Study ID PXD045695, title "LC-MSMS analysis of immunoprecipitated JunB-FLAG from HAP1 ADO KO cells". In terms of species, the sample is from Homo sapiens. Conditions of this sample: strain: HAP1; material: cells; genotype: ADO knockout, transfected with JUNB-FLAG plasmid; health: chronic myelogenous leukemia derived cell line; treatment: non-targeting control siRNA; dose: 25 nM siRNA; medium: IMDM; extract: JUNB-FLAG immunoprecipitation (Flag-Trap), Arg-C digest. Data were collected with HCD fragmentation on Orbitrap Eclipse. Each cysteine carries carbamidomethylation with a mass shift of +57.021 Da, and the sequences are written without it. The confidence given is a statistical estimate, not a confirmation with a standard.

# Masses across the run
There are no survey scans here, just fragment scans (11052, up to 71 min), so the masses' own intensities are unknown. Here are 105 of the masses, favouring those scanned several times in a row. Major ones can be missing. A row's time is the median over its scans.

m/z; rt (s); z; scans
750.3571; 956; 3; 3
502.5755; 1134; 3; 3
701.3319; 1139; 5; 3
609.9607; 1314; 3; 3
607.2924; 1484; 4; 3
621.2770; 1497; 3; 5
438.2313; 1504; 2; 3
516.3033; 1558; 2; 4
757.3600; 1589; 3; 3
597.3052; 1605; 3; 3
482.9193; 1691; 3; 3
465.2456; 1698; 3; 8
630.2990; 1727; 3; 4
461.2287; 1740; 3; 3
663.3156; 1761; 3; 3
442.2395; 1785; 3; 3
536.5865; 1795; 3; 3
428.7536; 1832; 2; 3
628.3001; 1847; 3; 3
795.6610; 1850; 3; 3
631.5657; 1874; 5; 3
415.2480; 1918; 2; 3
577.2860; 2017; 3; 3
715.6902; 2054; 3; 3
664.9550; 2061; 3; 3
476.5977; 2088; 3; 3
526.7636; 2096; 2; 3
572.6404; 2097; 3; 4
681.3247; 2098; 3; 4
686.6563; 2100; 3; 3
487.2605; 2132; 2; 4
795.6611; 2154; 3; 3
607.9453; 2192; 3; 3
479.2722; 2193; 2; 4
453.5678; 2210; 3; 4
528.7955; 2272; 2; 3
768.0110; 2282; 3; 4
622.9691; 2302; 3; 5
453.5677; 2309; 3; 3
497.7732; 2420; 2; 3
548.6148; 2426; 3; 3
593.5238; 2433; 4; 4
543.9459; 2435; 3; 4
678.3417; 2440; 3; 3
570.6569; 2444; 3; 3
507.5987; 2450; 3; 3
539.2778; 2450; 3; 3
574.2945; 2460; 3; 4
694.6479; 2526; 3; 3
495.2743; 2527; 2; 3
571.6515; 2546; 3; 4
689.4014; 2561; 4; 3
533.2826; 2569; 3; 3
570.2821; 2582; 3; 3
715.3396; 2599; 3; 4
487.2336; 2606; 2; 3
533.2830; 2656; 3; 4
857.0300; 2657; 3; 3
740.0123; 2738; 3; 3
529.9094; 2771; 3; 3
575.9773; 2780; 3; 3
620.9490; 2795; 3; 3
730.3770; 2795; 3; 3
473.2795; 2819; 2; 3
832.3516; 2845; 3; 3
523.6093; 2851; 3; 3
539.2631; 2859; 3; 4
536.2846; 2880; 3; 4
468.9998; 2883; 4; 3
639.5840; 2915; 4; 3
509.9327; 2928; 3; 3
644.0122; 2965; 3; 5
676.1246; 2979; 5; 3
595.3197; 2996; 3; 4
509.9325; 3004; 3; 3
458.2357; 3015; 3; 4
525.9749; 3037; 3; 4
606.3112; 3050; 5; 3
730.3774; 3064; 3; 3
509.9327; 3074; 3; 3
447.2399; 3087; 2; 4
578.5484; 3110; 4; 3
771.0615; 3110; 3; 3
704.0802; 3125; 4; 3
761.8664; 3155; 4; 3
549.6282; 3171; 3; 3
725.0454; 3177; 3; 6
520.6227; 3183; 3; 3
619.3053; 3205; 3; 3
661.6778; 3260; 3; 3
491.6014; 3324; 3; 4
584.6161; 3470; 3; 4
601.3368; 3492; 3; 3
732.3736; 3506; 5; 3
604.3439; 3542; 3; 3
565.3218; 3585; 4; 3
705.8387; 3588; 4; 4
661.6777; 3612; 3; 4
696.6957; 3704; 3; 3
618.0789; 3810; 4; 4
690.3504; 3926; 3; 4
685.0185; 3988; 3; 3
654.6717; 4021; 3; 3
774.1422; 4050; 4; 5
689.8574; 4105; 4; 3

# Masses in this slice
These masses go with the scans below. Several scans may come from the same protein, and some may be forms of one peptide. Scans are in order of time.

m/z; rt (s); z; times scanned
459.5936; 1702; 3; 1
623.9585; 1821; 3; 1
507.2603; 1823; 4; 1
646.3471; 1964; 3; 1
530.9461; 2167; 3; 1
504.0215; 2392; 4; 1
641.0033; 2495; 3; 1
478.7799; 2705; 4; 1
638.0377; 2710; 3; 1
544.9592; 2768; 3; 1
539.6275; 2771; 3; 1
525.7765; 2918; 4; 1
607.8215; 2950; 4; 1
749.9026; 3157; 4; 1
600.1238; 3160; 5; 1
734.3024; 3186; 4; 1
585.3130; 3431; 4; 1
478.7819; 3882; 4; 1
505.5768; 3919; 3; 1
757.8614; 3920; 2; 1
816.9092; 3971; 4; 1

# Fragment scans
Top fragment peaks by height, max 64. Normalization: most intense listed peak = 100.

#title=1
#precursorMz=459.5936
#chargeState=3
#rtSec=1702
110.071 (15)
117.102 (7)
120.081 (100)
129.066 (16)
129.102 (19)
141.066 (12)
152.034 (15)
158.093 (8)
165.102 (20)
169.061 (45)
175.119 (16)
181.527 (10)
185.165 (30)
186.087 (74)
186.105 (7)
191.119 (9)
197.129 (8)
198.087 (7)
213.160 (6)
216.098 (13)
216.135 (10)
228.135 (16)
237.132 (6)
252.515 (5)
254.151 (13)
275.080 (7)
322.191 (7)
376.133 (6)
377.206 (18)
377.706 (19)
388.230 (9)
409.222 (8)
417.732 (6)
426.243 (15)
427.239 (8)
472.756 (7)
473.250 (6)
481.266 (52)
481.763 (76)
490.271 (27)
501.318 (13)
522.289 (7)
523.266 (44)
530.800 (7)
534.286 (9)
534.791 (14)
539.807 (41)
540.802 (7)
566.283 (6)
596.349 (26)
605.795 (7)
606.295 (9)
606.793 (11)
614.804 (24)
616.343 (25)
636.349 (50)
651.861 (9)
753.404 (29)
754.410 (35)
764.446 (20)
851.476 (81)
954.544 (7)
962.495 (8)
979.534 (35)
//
Matched peaks: 120.081 [Imm-F], 158.093 [a2], 169.061 [b2-NH3], 175.119 [y1], 185.165 [int(IV-CO)], 186.087 [b2], 198.087 [int(QS-H2O)], 213.160 [int(IV)], 216.098 [int(QS)], 216.135 [int(SK)], 228.135 [int(VQ)], 322.191 [y2], 409.222 [y3], 417.732 [y7-NH3++], 426.243 [y7++], 481.266 [y8-H2O++], 481.763 [y8-NH3++], 490.271 [y8++], 523.266 [y4], 530.800 [y9-H2O++], 539.807 [y9++], 596.349 [y10++], 636.349 [y5], 651.861 [y11-NH3++], 764.446 [y6], 851.476 [y7], 979.534 [y8]
Plausible peptides:
#1 GQIVQSKINSFR (0.99)
Protein: Cytoskeleton-associated protein 2 (CKAP2, Q8WWK9)
Further peaks fit a co-eluting peptide: FCNTVHDIVNR (3+, m/z 458.89): 388.230 [y3], 501.318 [y4], 616.343 [y5], 753.404 [y6]

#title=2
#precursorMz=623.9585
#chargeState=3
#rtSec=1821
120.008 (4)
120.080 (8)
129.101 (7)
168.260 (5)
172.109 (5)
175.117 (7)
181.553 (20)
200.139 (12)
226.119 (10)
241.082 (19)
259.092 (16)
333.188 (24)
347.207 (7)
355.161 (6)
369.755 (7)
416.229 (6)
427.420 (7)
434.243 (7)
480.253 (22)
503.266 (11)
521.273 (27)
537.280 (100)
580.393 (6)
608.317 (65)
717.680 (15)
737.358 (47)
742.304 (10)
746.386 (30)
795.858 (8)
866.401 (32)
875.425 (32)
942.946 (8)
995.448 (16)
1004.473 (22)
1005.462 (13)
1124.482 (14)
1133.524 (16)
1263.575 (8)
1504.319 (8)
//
Matched peaks: 120.080 [Imm-F], 175.117 [y1], 200.139 [b2], 226.119 [int(PQ)], 241.082 [int(EE-H2O)], 259.092 [int(EE)], 333.188 [y3], 347.207 [b3], 355.161 [int(PQE)], 416.229 [b4-H2O], 434.243 [b4], 480.253 [y4], 503.266 [b5-H2O], 521.273 [b5], 537.280 [y5], 608.317 [y6], 737.358 [y7], 746.386 [b7], 866.401 [y8], 875.425 [b8], 995.448 [y9], 1004.473 [b9], 1124.482 [y10], 1133.524 [b10]
Plausible peptides:
#1 KAFSSPQEEEEAGFTGR (0.99)
Protein: Elongin-A (ELOA, Q14241)

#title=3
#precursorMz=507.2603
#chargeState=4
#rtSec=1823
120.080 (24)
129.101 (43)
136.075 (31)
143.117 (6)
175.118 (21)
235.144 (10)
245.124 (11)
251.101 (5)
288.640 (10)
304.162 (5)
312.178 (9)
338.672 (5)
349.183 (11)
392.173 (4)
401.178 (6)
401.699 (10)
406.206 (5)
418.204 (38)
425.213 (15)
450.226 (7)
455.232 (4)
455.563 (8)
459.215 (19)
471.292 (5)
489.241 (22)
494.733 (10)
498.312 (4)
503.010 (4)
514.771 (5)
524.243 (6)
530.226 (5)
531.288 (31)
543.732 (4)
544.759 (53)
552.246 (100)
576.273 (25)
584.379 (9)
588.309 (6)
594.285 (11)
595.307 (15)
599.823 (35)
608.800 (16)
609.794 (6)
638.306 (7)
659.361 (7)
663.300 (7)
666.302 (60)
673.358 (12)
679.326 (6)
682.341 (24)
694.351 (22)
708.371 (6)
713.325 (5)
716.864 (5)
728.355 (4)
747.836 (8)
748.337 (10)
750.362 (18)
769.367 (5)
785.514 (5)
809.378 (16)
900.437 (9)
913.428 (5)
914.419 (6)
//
Matched peaks: 120.080 [Imm-F], 143.117 [a2], 175.118 [y1], 245.124 [y2-NH3], 288.640 [y6-H2O++], 349.183 [y3], 401.178 [int(ERD)], 450.226 [y4], 471.292 [b5], 489.241 [y5-H2O], 503.010 [parent-NH3++++], 576.273 [y6-H2O], 584.379 [b6], 594.285 [y6], 599.823 [b11++], 663.300 [y7-H2O], 673.358 [b12++], 708.371 [b13-NH3++], 713.325 [y13-NH3++], 716.864 [b13++], 769.367 [y14-H2O++]
Plausible peptides:
#1 GLKTALVERDDFSSGTSSR (0.90)
Protein: Glycerol-3-phosphate dehydrogenase, mitochondrial (GPD2, P43304)

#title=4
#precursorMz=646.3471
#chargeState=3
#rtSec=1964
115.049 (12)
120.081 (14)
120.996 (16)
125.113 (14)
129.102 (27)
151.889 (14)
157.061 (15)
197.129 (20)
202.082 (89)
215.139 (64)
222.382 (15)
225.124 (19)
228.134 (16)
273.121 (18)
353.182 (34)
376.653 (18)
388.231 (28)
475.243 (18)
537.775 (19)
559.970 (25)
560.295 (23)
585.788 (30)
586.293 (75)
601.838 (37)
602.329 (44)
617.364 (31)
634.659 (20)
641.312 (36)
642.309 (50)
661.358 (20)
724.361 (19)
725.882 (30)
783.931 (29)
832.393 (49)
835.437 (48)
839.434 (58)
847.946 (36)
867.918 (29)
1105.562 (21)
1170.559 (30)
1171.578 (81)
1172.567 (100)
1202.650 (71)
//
Matched peaks: 215.139 [a2], 225.124 [b2-H2O], 353.182 [b3-H2O], 601.838 [y11++], 617.364 [y5], 661.358 [y12-H2O++], 725.882 [y13-NH3++], 783.931 [y14++], 835.437 [y7], 839.434 [y15-NH3++], 847.946 [y15++], 1202.650 [y11]
Plausible peptides:
#1 EIQVQHPAAKSMIEISR (0.90)
Protein: T-complex protein 1 subunit gamma (CCT3, P49368)

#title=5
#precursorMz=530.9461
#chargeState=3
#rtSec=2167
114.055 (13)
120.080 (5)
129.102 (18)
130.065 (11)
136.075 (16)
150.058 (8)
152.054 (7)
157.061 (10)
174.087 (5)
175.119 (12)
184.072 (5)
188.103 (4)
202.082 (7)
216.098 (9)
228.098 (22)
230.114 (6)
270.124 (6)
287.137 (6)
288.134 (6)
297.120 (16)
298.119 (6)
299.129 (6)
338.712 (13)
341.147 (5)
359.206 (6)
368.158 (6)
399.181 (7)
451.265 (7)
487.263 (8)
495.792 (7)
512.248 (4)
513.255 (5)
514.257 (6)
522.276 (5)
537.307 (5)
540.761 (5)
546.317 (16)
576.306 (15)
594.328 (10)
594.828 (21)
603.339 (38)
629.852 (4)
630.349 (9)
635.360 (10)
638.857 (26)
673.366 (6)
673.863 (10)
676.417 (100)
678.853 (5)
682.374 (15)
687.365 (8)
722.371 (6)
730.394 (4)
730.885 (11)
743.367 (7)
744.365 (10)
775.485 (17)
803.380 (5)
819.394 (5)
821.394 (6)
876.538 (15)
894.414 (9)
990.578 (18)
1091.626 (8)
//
Matched peaks: 114.055 [b1], 136.075 [Imm-Y], 174.087 [int(NS-CO)], 175.119 [y1], 184.072 [int(NS-H2O)], 188.103 [int(NT-CO)], 202.082 [int(NS)], 216.098 [int(NT)], 228.098 [b2], 287.137 [a3], 297.120 [b3-H2O], 338.712 [y5++], 368.158 [b4-H2O], 451.265 [y3], 495.792 [y8++], 537.307 [y9-H2O++], 546.317 [y9++], 594.328 [y10-H2O++], 594.828 [y10-NH3++], 603.339 [y10++], 629.852 [y11-H2O++], 630.349 [y11-NH3++], 638.857 [y11++], 673.366 [y12-H2O++], 673.863 [y12-NH3++], 676.417 [y5], 682.374 [y12++], 730.394 [y13-H2O++], 730.885 [y13-NH3++], 775.485 [y6], 876.538 [y7], 990.578 [y8], 1091.626 [y9]
Plausible peptides:
#1 [Acetyl]-ANSANTNTVPKLYR (0.99)
Protein: Transcription initiation factor IIA subunit 1 (GTF2A1, P52655)

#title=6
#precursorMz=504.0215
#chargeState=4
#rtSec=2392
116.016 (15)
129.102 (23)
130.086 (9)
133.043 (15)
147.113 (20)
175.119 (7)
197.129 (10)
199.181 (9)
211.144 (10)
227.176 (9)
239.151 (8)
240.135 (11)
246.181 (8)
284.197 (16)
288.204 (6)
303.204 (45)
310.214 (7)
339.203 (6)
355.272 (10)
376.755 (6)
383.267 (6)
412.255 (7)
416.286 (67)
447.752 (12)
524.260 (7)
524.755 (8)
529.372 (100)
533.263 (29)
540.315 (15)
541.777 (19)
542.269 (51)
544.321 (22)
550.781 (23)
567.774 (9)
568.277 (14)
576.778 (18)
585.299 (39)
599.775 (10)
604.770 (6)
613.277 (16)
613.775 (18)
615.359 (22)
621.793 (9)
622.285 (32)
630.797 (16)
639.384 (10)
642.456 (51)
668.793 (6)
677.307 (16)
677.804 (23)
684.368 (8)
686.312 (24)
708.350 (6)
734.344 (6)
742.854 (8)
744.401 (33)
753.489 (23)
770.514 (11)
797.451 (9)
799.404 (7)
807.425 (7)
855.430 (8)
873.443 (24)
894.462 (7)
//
Matched peaks: nothing assigned
Plausible peptides: no reliable match
Seems to contain ions of: LAVQQVEEAQQLR (3+, m/z 504.61): 175.119 [y1], 284.197 [b3], 288.204 [y2], 412.255 [b4], 540.315 [b5], 544.321 [y4], 615.359 [y5], 639.384 [b6], 744.401 [y6], 873.443 [y7]

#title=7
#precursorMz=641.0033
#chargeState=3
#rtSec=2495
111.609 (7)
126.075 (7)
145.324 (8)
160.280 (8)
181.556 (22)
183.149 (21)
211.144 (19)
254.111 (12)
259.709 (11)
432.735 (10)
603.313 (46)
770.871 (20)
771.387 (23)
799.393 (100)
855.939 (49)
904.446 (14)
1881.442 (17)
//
Matched peaks: 183.149 [a2], 211.144 [b2], 603.313 [y5], 770.871 [y14++], 799.393 [y15++], 855.939 [y16++], 904.446 [y17++]
Plausible peptides:
#1 LPLGPCPRAEGLGEAEVR (0.90)
Protein: WD repeat-containing protein 81 (WDR81, Q562E7)

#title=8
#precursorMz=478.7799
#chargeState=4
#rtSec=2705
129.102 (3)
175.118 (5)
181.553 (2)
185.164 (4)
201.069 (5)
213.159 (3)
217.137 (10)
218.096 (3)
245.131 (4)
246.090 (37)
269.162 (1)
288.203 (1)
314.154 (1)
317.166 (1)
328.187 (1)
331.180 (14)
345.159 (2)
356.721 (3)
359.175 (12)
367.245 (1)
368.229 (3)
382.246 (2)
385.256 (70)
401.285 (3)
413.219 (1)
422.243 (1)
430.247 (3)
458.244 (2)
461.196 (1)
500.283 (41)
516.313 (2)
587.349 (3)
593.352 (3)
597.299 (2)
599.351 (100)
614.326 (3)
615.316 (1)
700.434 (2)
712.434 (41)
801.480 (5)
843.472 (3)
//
Matched peaks: 175.118 [y1], 288.203 [y2], 401.285 [y3], 500.283 [b5], 516.313 [y4], 587.349 [y5], 593.352 [y11++], 597.299 [b6-NH3], 614.326 [b6], 700.434 [y6], 801.480 [y7]
Plausible peptides:
#1 KVQSGNINAAKTIADIIR (0.99)
Protein: T-complex protein 1 subunit gamma (CCT3, P49368)
Further peaks fit a co-eluting peptide: GGMIVDPLR (2+, m/z 479.26): 246.090 [b3], 359.175 [b4], 385.256 [y3], 458.244 [b5], 599.351 [y5], 712.434 [y6], 843.472 [y7]

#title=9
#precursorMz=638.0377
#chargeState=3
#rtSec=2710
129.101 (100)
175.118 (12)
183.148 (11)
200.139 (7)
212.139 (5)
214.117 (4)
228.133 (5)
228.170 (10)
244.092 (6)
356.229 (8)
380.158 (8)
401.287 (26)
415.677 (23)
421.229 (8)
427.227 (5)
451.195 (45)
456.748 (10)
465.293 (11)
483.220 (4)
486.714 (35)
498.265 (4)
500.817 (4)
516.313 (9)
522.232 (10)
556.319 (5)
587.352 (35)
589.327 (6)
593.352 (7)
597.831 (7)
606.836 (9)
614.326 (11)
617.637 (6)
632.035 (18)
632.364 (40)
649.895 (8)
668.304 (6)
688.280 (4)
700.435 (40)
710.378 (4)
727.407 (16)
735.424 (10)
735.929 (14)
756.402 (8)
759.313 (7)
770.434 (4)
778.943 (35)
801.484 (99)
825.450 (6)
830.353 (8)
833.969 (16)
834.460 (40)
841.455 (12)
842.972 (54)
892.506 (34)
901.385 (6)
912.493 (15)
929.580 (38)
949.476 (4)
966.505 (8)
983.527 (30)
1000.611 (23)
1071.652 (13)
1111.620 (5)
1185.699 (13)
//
Same neutral mass as scan 8, in a different charge state and at about the same time. Shared peaks include scan 8's b6, y1, y3, y4, y5, y6, y7 and y11++.
Matched peaks: 175.118 [y1], 200.139 [int(AK)], 228.133 [int(VQ)], 228.170 [b2], 356.229 [b3], 401.287 [y3], 421.229 [b8++], 456.748 [b9++], 465.293 [y8++], 500.817 [y9++], 516.313 [y4], 556.319 [b11++], 587.352 [y5], 593.352 [y11++], 597.831 [b12-H2O++], 606.836 [b12++], 614.326 [b6], 632.035 [parent-H2O+++], 632.364 [parent-NH3+++], 649.895 [y12++], 700.435 [y6], 710.378 [b7-NH3], 727.407 [b7], 735.424 [y14++], 735.929 [y14++ isotope], 770.434 [y15-NH3++], 778.943 [y15++], 801.484 [y7], 833.969 [y16-H2O++], 834.460 [y16-NH3++], 841.455 [b8], 842.972 [y16++], 892.506 [y17++], 912.493 [b9], 929.580 [y8], 966.505 [b10-NH3], 983.527 [b10], 1000.611 [y9], 1071.652 [y10], 1111.620 [b11], 1185.699 [y11]
Plausible peptides:
#1 KVQSGNINAAKTIADIIR (0.99)
Protein: T-complex protein 1 subunit gamma (CCT3, P49368)

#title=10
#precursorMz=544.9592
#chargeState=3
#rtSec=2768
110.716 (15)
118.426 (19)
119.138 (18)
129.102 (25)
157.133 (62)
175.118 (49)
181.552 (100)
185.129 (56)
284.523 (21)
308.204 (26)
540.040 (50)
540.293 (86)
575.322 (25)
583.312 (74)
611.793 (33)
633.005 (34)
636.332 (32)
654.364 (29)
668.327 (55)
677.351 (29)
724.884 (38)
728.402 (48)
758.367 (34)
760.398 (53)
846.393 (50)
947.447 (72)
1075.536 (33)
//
Matched peaks: 157.133 [a2], 175.118 [y1], 185.129 [b2], 611.793 [y10++], 636.332 [y11-CH4SO++], 668.327 [y11++], 724.884 [y12++], 760.398 [y13++], 846.393 [y7], 947.447 [y8], 1075.536 [y9]
Plausible peptides:
#1 LAILM[Oxidation]KTAEENLDR (0.99)
Protein: Glycerol-3-phosphate dehydrogenase, mitochondrial (GPD2, P43304)

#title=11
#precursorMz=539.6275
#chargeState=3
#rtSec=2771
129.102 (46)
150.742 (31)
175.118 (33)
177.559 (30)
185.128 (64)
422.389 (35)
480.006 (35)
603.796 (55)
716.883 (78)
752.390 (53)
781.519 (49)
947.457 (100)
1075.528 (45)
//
Against scan 10, the neutral mass is about 16.00 Da lighter. Recurring here: scan 10's b2, y1, y8 and y9. Moved by the same mass, divided by the ion's charge: that scan's y10++ to 603.796, y12++ to 716.883, y13++ to 752.390.
Matched peaks: 175.118 [y1], 185.128 [b2], 603.796 [y10++], 716.883 [y12++], 752.390 [y13++], 947.457 [y8], 1075.528 [y9]
Plausible peptides:
#1 LAILMKTAEENLDR (0.90)
Protein: Glycerol-3-phosphate dehydrogenase, mitochondrial (GPD2, P43304)

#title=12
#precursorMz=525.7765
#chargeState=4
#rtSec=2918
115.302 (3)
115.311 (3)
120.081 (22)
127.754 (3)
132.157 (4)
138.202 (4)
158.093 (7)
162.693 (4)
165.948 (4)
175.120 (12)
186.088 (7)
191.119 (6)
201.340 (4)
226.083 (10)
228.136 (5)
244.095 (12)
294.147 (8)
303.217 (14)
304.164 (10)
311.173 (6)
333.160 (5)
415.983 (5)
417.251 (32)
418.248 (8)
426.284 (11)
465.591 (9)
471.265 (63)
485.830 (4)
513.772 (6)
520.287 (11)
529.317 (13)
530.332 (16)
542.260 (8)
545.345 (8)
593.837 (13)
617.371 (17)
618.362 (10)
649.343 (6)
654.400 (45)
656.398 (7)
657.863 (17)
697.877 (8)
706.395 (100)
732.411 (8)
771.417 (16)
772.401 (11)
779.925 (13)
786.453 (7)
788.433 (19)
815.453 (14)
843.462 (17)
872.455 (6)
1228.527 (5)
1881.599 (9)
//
Matched peaks: 120.081 [Imm-F], 158.093 [y1-NH3], 175.120 [y1], 186.088 [int(NA)], 226.083 [b2-H2O], 228.136 [int(NI)], 244.095 [b2], 303.217 [y2], 333.160 [int(NAF)], 471.265 [y11+++], 520.287 [y12+++], 529.317 [y8++], 542.260 [b5], 545.345 [y4], 593.837 [y9++], 649.343 [y10-NH3++], 657.863 [y10++], 697.877 [y11-NH3++], 706.395 [y11++], 771.417 [y12-NH3++], 779.925 [y12++], 788.433 [y6], 815.453 [y13++], 872.455 [y14++]
Plausible peptides:
#1 ENINAFPQEIRQDLEKR (0.99)
Protein: Cysteine-rich DPF motif domain-containing protein 1 (CDPF1, Q6NVV7)
Further peaks fit a co-eluting peptide: IRGVIDMGNSLIER (3+, m/z 524.96): 304.164 [y2], 417.251 [y3], 426.284 [b4], 530.332 [y4], 617.371 [y5], 654.400 [b6]

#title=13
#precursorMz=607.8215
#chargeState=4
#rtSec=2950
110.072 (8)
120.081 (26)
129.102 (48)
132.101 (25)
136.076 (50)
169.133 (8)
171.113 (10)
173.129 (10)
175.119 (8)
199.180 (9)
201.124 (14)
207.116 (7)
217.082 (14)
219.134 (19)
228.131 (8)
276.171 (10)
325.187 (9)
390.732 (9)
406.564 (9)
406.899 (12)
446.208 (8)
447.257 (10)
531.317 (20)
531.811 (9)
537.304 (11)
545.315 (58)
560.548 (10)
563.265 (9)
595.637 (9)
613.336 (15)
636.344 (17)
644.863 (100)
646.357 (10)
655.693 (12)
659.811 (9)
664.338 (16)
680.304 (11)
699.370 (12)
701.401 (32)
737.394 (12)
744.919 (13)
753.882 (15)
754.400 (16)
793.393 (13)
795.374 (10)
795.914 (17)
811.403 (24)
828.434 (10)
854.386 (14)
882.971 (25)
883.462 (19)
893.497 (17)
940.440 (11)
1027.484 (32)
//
Matched peaks: 110.072 [Imm-H], 120.081 [Imm-F], 132.101 [y1], 201.124 [y2-H2O], 217.082 [int(SE)], 219.134 [y2], 276.171 [int(FK)], 325.187 [int(PVQ)], 406.564 [b11+++], 406.899 [b11+++ isotope], 446.208 [int(KAMD)], 447.257 [b8++], 545.315 [b10++], 636.344 [b12-NH3++], 644.863 [b12++], 664.338 [y6], 701.401 [b13++], 737.394 [b20+++], 744.919 [b14++], 793.393 [y7-H2O], 811.403 [y7], 882.971 [b16++], 893.497 [b8], 940.440 [y8], 1027.484 [y9]
Plausible peptides:
#1 ASQKKHVNPVQALSEFKAMDSI (0.90)
Protein: Catenin alpha-1 (CTNNA1, P35221)

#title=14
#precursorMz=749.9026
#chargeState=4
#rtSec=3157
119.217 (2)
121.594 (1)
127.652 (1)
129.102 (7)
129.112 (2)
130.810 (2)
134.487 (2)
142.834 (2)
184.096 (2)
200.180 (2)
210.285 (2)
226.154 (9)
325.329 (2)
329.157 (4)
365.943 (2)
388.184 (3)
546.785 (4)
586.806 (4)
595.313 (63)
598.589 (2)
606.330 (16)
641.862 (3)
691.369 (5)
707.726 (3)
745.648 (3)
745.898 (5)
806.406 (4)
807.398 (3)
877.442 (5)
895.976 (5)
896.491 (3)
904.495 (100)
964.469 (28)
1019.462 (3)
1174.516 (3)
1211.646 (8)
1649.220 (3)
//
Matched peaks: 129.112 [a1], 226.154 [int(PK)], 329.157 [b3], 546.785 [y10++], 586.806 [y11-NH3++], 595.313 [y11++], 641.862 [b12++], 691.369 [y6], 745.648 [parent-NH3++++], 745.898 [parent-NH3++++ isotope], 806.406 [y7], 877.442 [y8], 895.976 [b17-NH3++], 904.495 [b17++], 964.469 [y9]
Plausible peptides:
#1 RGDVLAAWSGIRPLVTDPKSADTQSISR (0.90)
Protein: Glycerol-3-phosphate dehydrogenase, mitochondrial (GPD2, P43304)

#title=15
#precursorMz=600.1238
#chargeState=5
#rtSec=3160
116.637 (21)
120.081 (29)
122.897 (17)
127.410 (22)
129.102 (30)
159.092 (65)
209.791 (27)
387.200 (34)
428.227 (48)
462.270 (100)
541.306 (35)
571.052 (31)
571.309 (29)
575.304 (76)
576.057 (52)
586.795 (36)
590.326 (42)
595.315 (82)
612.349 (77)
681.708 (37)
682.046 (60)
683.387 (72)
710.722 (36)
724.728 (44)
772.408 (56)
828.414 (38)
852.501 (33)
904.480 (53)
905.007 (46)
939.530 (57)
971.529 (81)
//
Matched peaks: 159.092 [Imm-W], 428.227 [b4], 462.270 [y4], 541.306 [b5], 590.326 [y5], 595.315 [y11++], 612.349 [b6], 683.387 [b7]
Plausible peptides:
#1 RGDVLAAWSGIRPLVTDPKSADTQSISR (0.90)
Protein: Glycerol-3-phosphate dehydrogenase, mitochondrial (GPD2, P43304)

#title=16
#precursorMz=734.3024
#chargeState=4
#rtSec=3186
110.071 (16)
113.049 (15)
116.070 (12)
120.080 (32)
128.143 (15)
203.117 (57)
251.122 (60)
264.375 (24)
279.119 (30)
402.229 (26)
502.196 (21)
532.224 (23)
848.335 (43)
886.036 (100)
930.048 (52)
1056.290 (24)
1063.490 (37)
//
Matched peaks: 110.071 [Imm-H], 120.080 [Imm-F], 251.122 [a2], 279.119 [b2], 848.335 [y20+++], 886.036 [y21+++], 1063.490 [y10]
Plausible peptides:
#1 FMICCDRCEEWFHGDCVGISEAR (0.60)
Protein: Death-inducer obliterator 1 (DIDO1, Q9BTC0), if the peptide is right

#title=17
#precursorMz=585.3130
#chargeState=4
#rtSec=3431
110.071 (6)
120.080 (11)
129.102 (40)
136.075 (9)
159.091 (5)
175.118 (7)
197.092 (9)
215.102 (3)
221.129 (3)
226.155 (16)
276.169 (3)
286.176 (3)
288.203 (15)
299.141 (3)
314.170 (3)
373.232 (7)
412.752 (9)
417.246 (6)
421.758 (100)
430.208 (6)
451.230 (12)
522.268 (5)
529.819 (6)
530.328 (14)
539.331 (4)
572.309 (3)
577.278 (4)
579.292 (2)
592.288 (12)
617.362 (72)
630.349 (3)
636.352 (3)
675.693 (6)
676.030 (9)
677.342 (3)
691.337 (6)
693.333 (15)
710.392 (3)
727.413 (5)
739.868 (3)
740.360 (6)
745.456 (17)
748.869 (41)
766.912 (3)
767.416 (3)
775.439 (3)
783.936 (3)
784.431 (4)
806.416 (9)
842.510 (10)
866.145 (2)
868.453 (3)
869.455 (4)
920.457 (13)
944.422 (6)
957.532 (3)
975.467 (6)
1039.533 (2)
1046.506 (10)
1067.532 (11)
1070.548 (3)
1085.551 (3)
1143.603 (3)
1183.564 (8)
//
Matched peaks: 110.071 [Imm-H], 120.080 [Imm-F], 159.091 [Imm-W], 175.118 [y1], 197.092 [b2-H2O], 215.102 [b2], 226.155 [int(PK)], 276.169 [int(FK)], 286.176 [a3], 288.203 [y2], 314.170 [b3], 373.232 [y6++], 412.752 [y7-H2O++], 417.246 [y3], 421.758 [y7++], 430.208 [int(KWD)], 451.230 [b4], 522.268 [b5], 530.328 [y4], 572.309 [y9++], 577.278 [int(FKWD)], 579.292 [b6], 617.362 [y5], 636.352 [y10++], 675.693 [y17+++], 676.030 [y17+++ isotope], 693.333 [b7], 739.868 [b13-H2O++], 740.360 [b13-NH3++], 745.456 [y6], 748.869 [b13++], 766.912 [y12++], 767.416 [y12++ isotope], 806.416 [b8], 842.510 [y7], 920.457 [b9], 957.532 [y8], 1039.533 [a10], 1067.532 [b10], 1143.603 [y9]
Plausible peptides:
#1 [Acetyl]-TAVHAGNINFKWDPKSLEIR (0.99)
Protein: Catenin alpha-1 (CTNNA1, P35221)

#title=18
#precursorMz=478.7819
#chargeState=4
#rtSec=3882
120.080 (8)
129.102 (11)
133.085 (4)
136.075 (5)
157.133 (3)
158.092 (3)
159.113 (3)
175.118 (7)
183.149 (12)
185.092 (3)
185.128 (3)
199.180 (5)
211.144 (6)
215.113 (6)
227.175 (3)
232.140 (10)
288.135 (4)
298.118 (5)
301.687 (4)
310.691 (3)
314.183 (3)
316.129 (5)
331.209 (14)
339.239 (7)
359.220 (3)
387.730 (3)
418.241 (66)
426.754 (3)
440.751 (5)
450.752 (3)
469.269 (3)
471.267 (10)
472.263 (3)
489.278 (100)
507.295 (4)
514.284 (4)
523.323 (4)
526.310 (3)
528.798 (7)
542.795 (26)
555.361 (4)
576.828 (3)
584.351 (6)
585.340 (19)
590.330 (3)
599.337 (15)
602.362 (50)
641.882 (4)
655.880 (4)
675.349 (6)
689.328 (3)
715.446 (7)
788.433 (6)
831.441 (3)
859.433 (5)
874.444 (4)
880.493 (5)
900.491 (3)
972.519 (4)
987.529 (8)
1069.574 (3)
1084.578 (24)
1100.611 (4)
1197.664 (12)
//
Matched peaks: 120.080 [Imm-F], 136.075 [Imm-Y], 157.133 [int(LA-CO)], 158.092 [y1-NH3], 175.118 [y1], 183.149 [a2], 185.092 [int(PS)], 185.128 [int(LA)], 199.180 [int(LL-CO)], 211.144 [b2], 215.113 [y2-NH3], 227.175 [int(LL)], 232.140 [y2], 301.687 [y6++], 310.691 [b6++], 314.183 [y3-NH3], 331.209 [y3], 339.239 [b3], 359.220 [b7++], 418.241 [y4], 440.751 [b8++], 471.267 [y5-H2O], 489.278 [y5], 514.284 [b9++], 523.323 [b5], 542.795 [b10++], 584.351 [y6-H2O], 585.340 [y6-NH3], 590.330 [b11-H2O++], 599.337 [b11++], 602.362 [y6], 655.880 [b12++], 675.349 [int(PPYFGL)], 689.328 [int(PSPPYF)], 715.446 [y7], 880.493 [b8], 1084.578 [b10], 1197.664 [b11]
Plausible peptides:
#1 PIKPSPPYFGLLLASVGR (0.90)

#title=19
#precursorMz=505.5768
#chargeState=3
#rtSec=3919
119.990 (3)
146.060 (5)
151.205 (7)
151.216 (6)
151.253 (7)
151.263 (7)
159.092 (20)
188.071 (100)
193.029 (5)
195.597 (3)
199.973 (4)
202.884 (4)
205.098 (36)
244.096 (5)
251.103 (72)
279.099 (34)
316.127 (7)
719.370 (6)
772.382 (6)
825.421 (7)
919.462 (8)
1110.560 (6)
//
Matched peaks: 159.092 [Imm-W], 205.098 [y1], 251.103 [a2], 279.099 [b2], 316.127 [y2-H2O], 825.421 [b7], 1110.560 [b10]
Plausible peptides:
#1 DYIFSKAIGDAEW (0.90)
Protein: Transcription initiation factor IIA subunit 1 (GTF2A1, P52655)

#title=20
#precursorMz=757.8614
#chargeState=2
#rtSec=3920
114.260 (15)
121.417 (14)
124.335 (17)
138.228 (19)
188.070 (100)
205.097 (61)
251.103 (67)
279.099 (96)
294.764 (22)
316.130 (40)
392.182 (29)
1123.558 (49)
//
Matched peaks: 205.097 [y1], 251.103 [a2], 279.099 [b2], 316.130 [y2-H2O], 392.182 [b3], 1123.558 [y10]
Plausible peptides:
#1 DYIFSKAIGDAEW (0.90)
Protein: Transcription initiation factor IIA subunit 1 (GTF2A1, P52655)

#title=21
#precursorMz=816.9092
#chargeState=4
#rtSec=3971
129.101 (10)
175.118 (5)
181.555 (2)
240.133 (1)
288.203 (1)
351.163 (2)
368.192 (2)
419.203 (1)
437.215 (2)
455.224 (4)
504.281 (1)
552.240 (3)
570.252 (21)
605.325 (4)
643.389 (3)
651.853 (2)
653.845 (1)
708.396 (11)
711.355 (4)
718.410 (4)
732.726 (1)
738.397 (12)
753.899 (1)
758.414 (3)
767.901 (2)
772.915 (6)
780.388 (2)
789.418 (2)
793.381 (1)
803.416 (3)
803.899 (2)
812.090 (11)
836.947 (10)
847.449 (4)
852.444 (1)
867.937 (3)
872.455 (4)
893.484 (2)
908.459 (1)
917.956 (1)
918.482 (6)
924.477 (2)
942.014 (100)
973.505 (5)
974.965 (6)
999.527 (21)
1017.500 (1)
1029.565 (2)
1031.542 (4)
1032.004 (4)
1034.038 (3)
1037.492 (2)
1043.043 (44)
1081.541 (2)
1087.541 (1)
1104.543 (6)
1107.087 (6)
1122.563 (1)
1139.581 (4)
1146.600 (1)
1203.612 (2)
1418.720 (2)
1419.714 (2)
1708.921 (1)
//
Matched peaks: 175.118 [y1], 288.203 [y2], 643.389 [y6], 758.414 [y7], 803.899 [b14++], 872.455 [y8], 973.505 [y9], 974.965 [b18++], 1104.543 [y10], 1203.612 [y11]
Plausible peptides:
#1 TCLGPKSMMKMLLDPMGGIVMTNDGNAILR (0.90)
Protein: T-complex protein 1 subunit gamma (CCT3, P49368)

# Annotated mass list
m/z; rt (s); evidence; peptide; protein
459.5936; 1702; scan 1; GQIVQSKINSFR; CKAP2
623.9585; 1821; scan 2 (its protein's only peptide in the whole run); KAFSSPQEEEEAGFTGR; ELOA (rests on one peptide)
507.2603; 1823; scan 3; GLKTALVERDDFSSGTSSR; GPD2
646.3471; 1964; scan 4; EIQVQHPAAKSMIEISR; CCT3
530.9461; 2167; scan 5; [Acetyl]-ANSANTNTVPKLYR; GTF2A1
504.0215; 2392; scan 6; no label; -
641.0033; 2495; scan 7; LPLGPCPRAEGLGEAEVR; WDR81
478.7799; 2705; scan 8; KVQSGNINAAKTIADIIR; CCT3
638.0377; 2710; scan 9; KVQSGNINAAKTIADIIR; CCT3
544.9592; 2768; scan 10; LAILM[Oxidation]KTAEENLDR; GPD2
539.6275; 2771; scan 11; LAILMKTAEENLDR; GPD2
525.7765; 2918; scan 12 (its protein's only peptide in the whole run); ENINAFPQEIRQDLEKR; CDPF1 (rests on one peptide)
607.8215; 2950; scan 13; ASQKKHVNPVQALSEFKAMDSI; CTNNA1
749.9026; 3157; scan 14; RGDVLAAWSGIRPLVTDPKSADTQSISR; GPD2
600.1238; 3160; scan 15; RGDVLAAWSGIRPLVTDPKSADTQSISR; GPD2
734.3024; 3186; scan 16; FMICCDRCEEWFHGDCVGISEAR (uncertain); DIDO1, if the peptide is right
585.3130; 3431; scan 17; [Acetyl]-TAVHAGNINFKWDPKSLEIR; CTNNA1
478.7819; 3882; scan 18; PIKPSPPYFGLLLASVGR; -
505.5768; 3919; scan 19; DYIFSKAIGDAEW; GTF2A1
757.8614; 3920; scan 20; DYIFSKAIGDAEW; GTF2A1
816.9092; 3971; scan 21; TCLGPKSMMKMLLDPMGGIVMTNDGNAILR; CCT3

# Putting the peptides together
- Scans 3, 10, 11, 14 and 15: 3 peptides of Glycerol-3-phosphate dehydrogenase, mitochondrial (GPD2, P43304). These scans cover residues 92-110, 391-418 and 701-714 of its 727 residues.
- Scans 4, 8, 9 and 21: 3 peptides of T-complex protein 1 subunit gamma (CCT3, P49368). These scans cover residues 21-85 of its 545 residues.
- Scans 5, 19 and 20: 2 peptides of Transcription initiation factor IIA subunit 1 (GTF2A1, P52655). These scans cover residues 2-15 and 364-376 of its 376 residues.
- Scans 13 and 17: 2 peptides of Catenin alpha-1 (CTNNA1, P35221). These scans cover residues 2-21 and 885-906 of its 906 residues.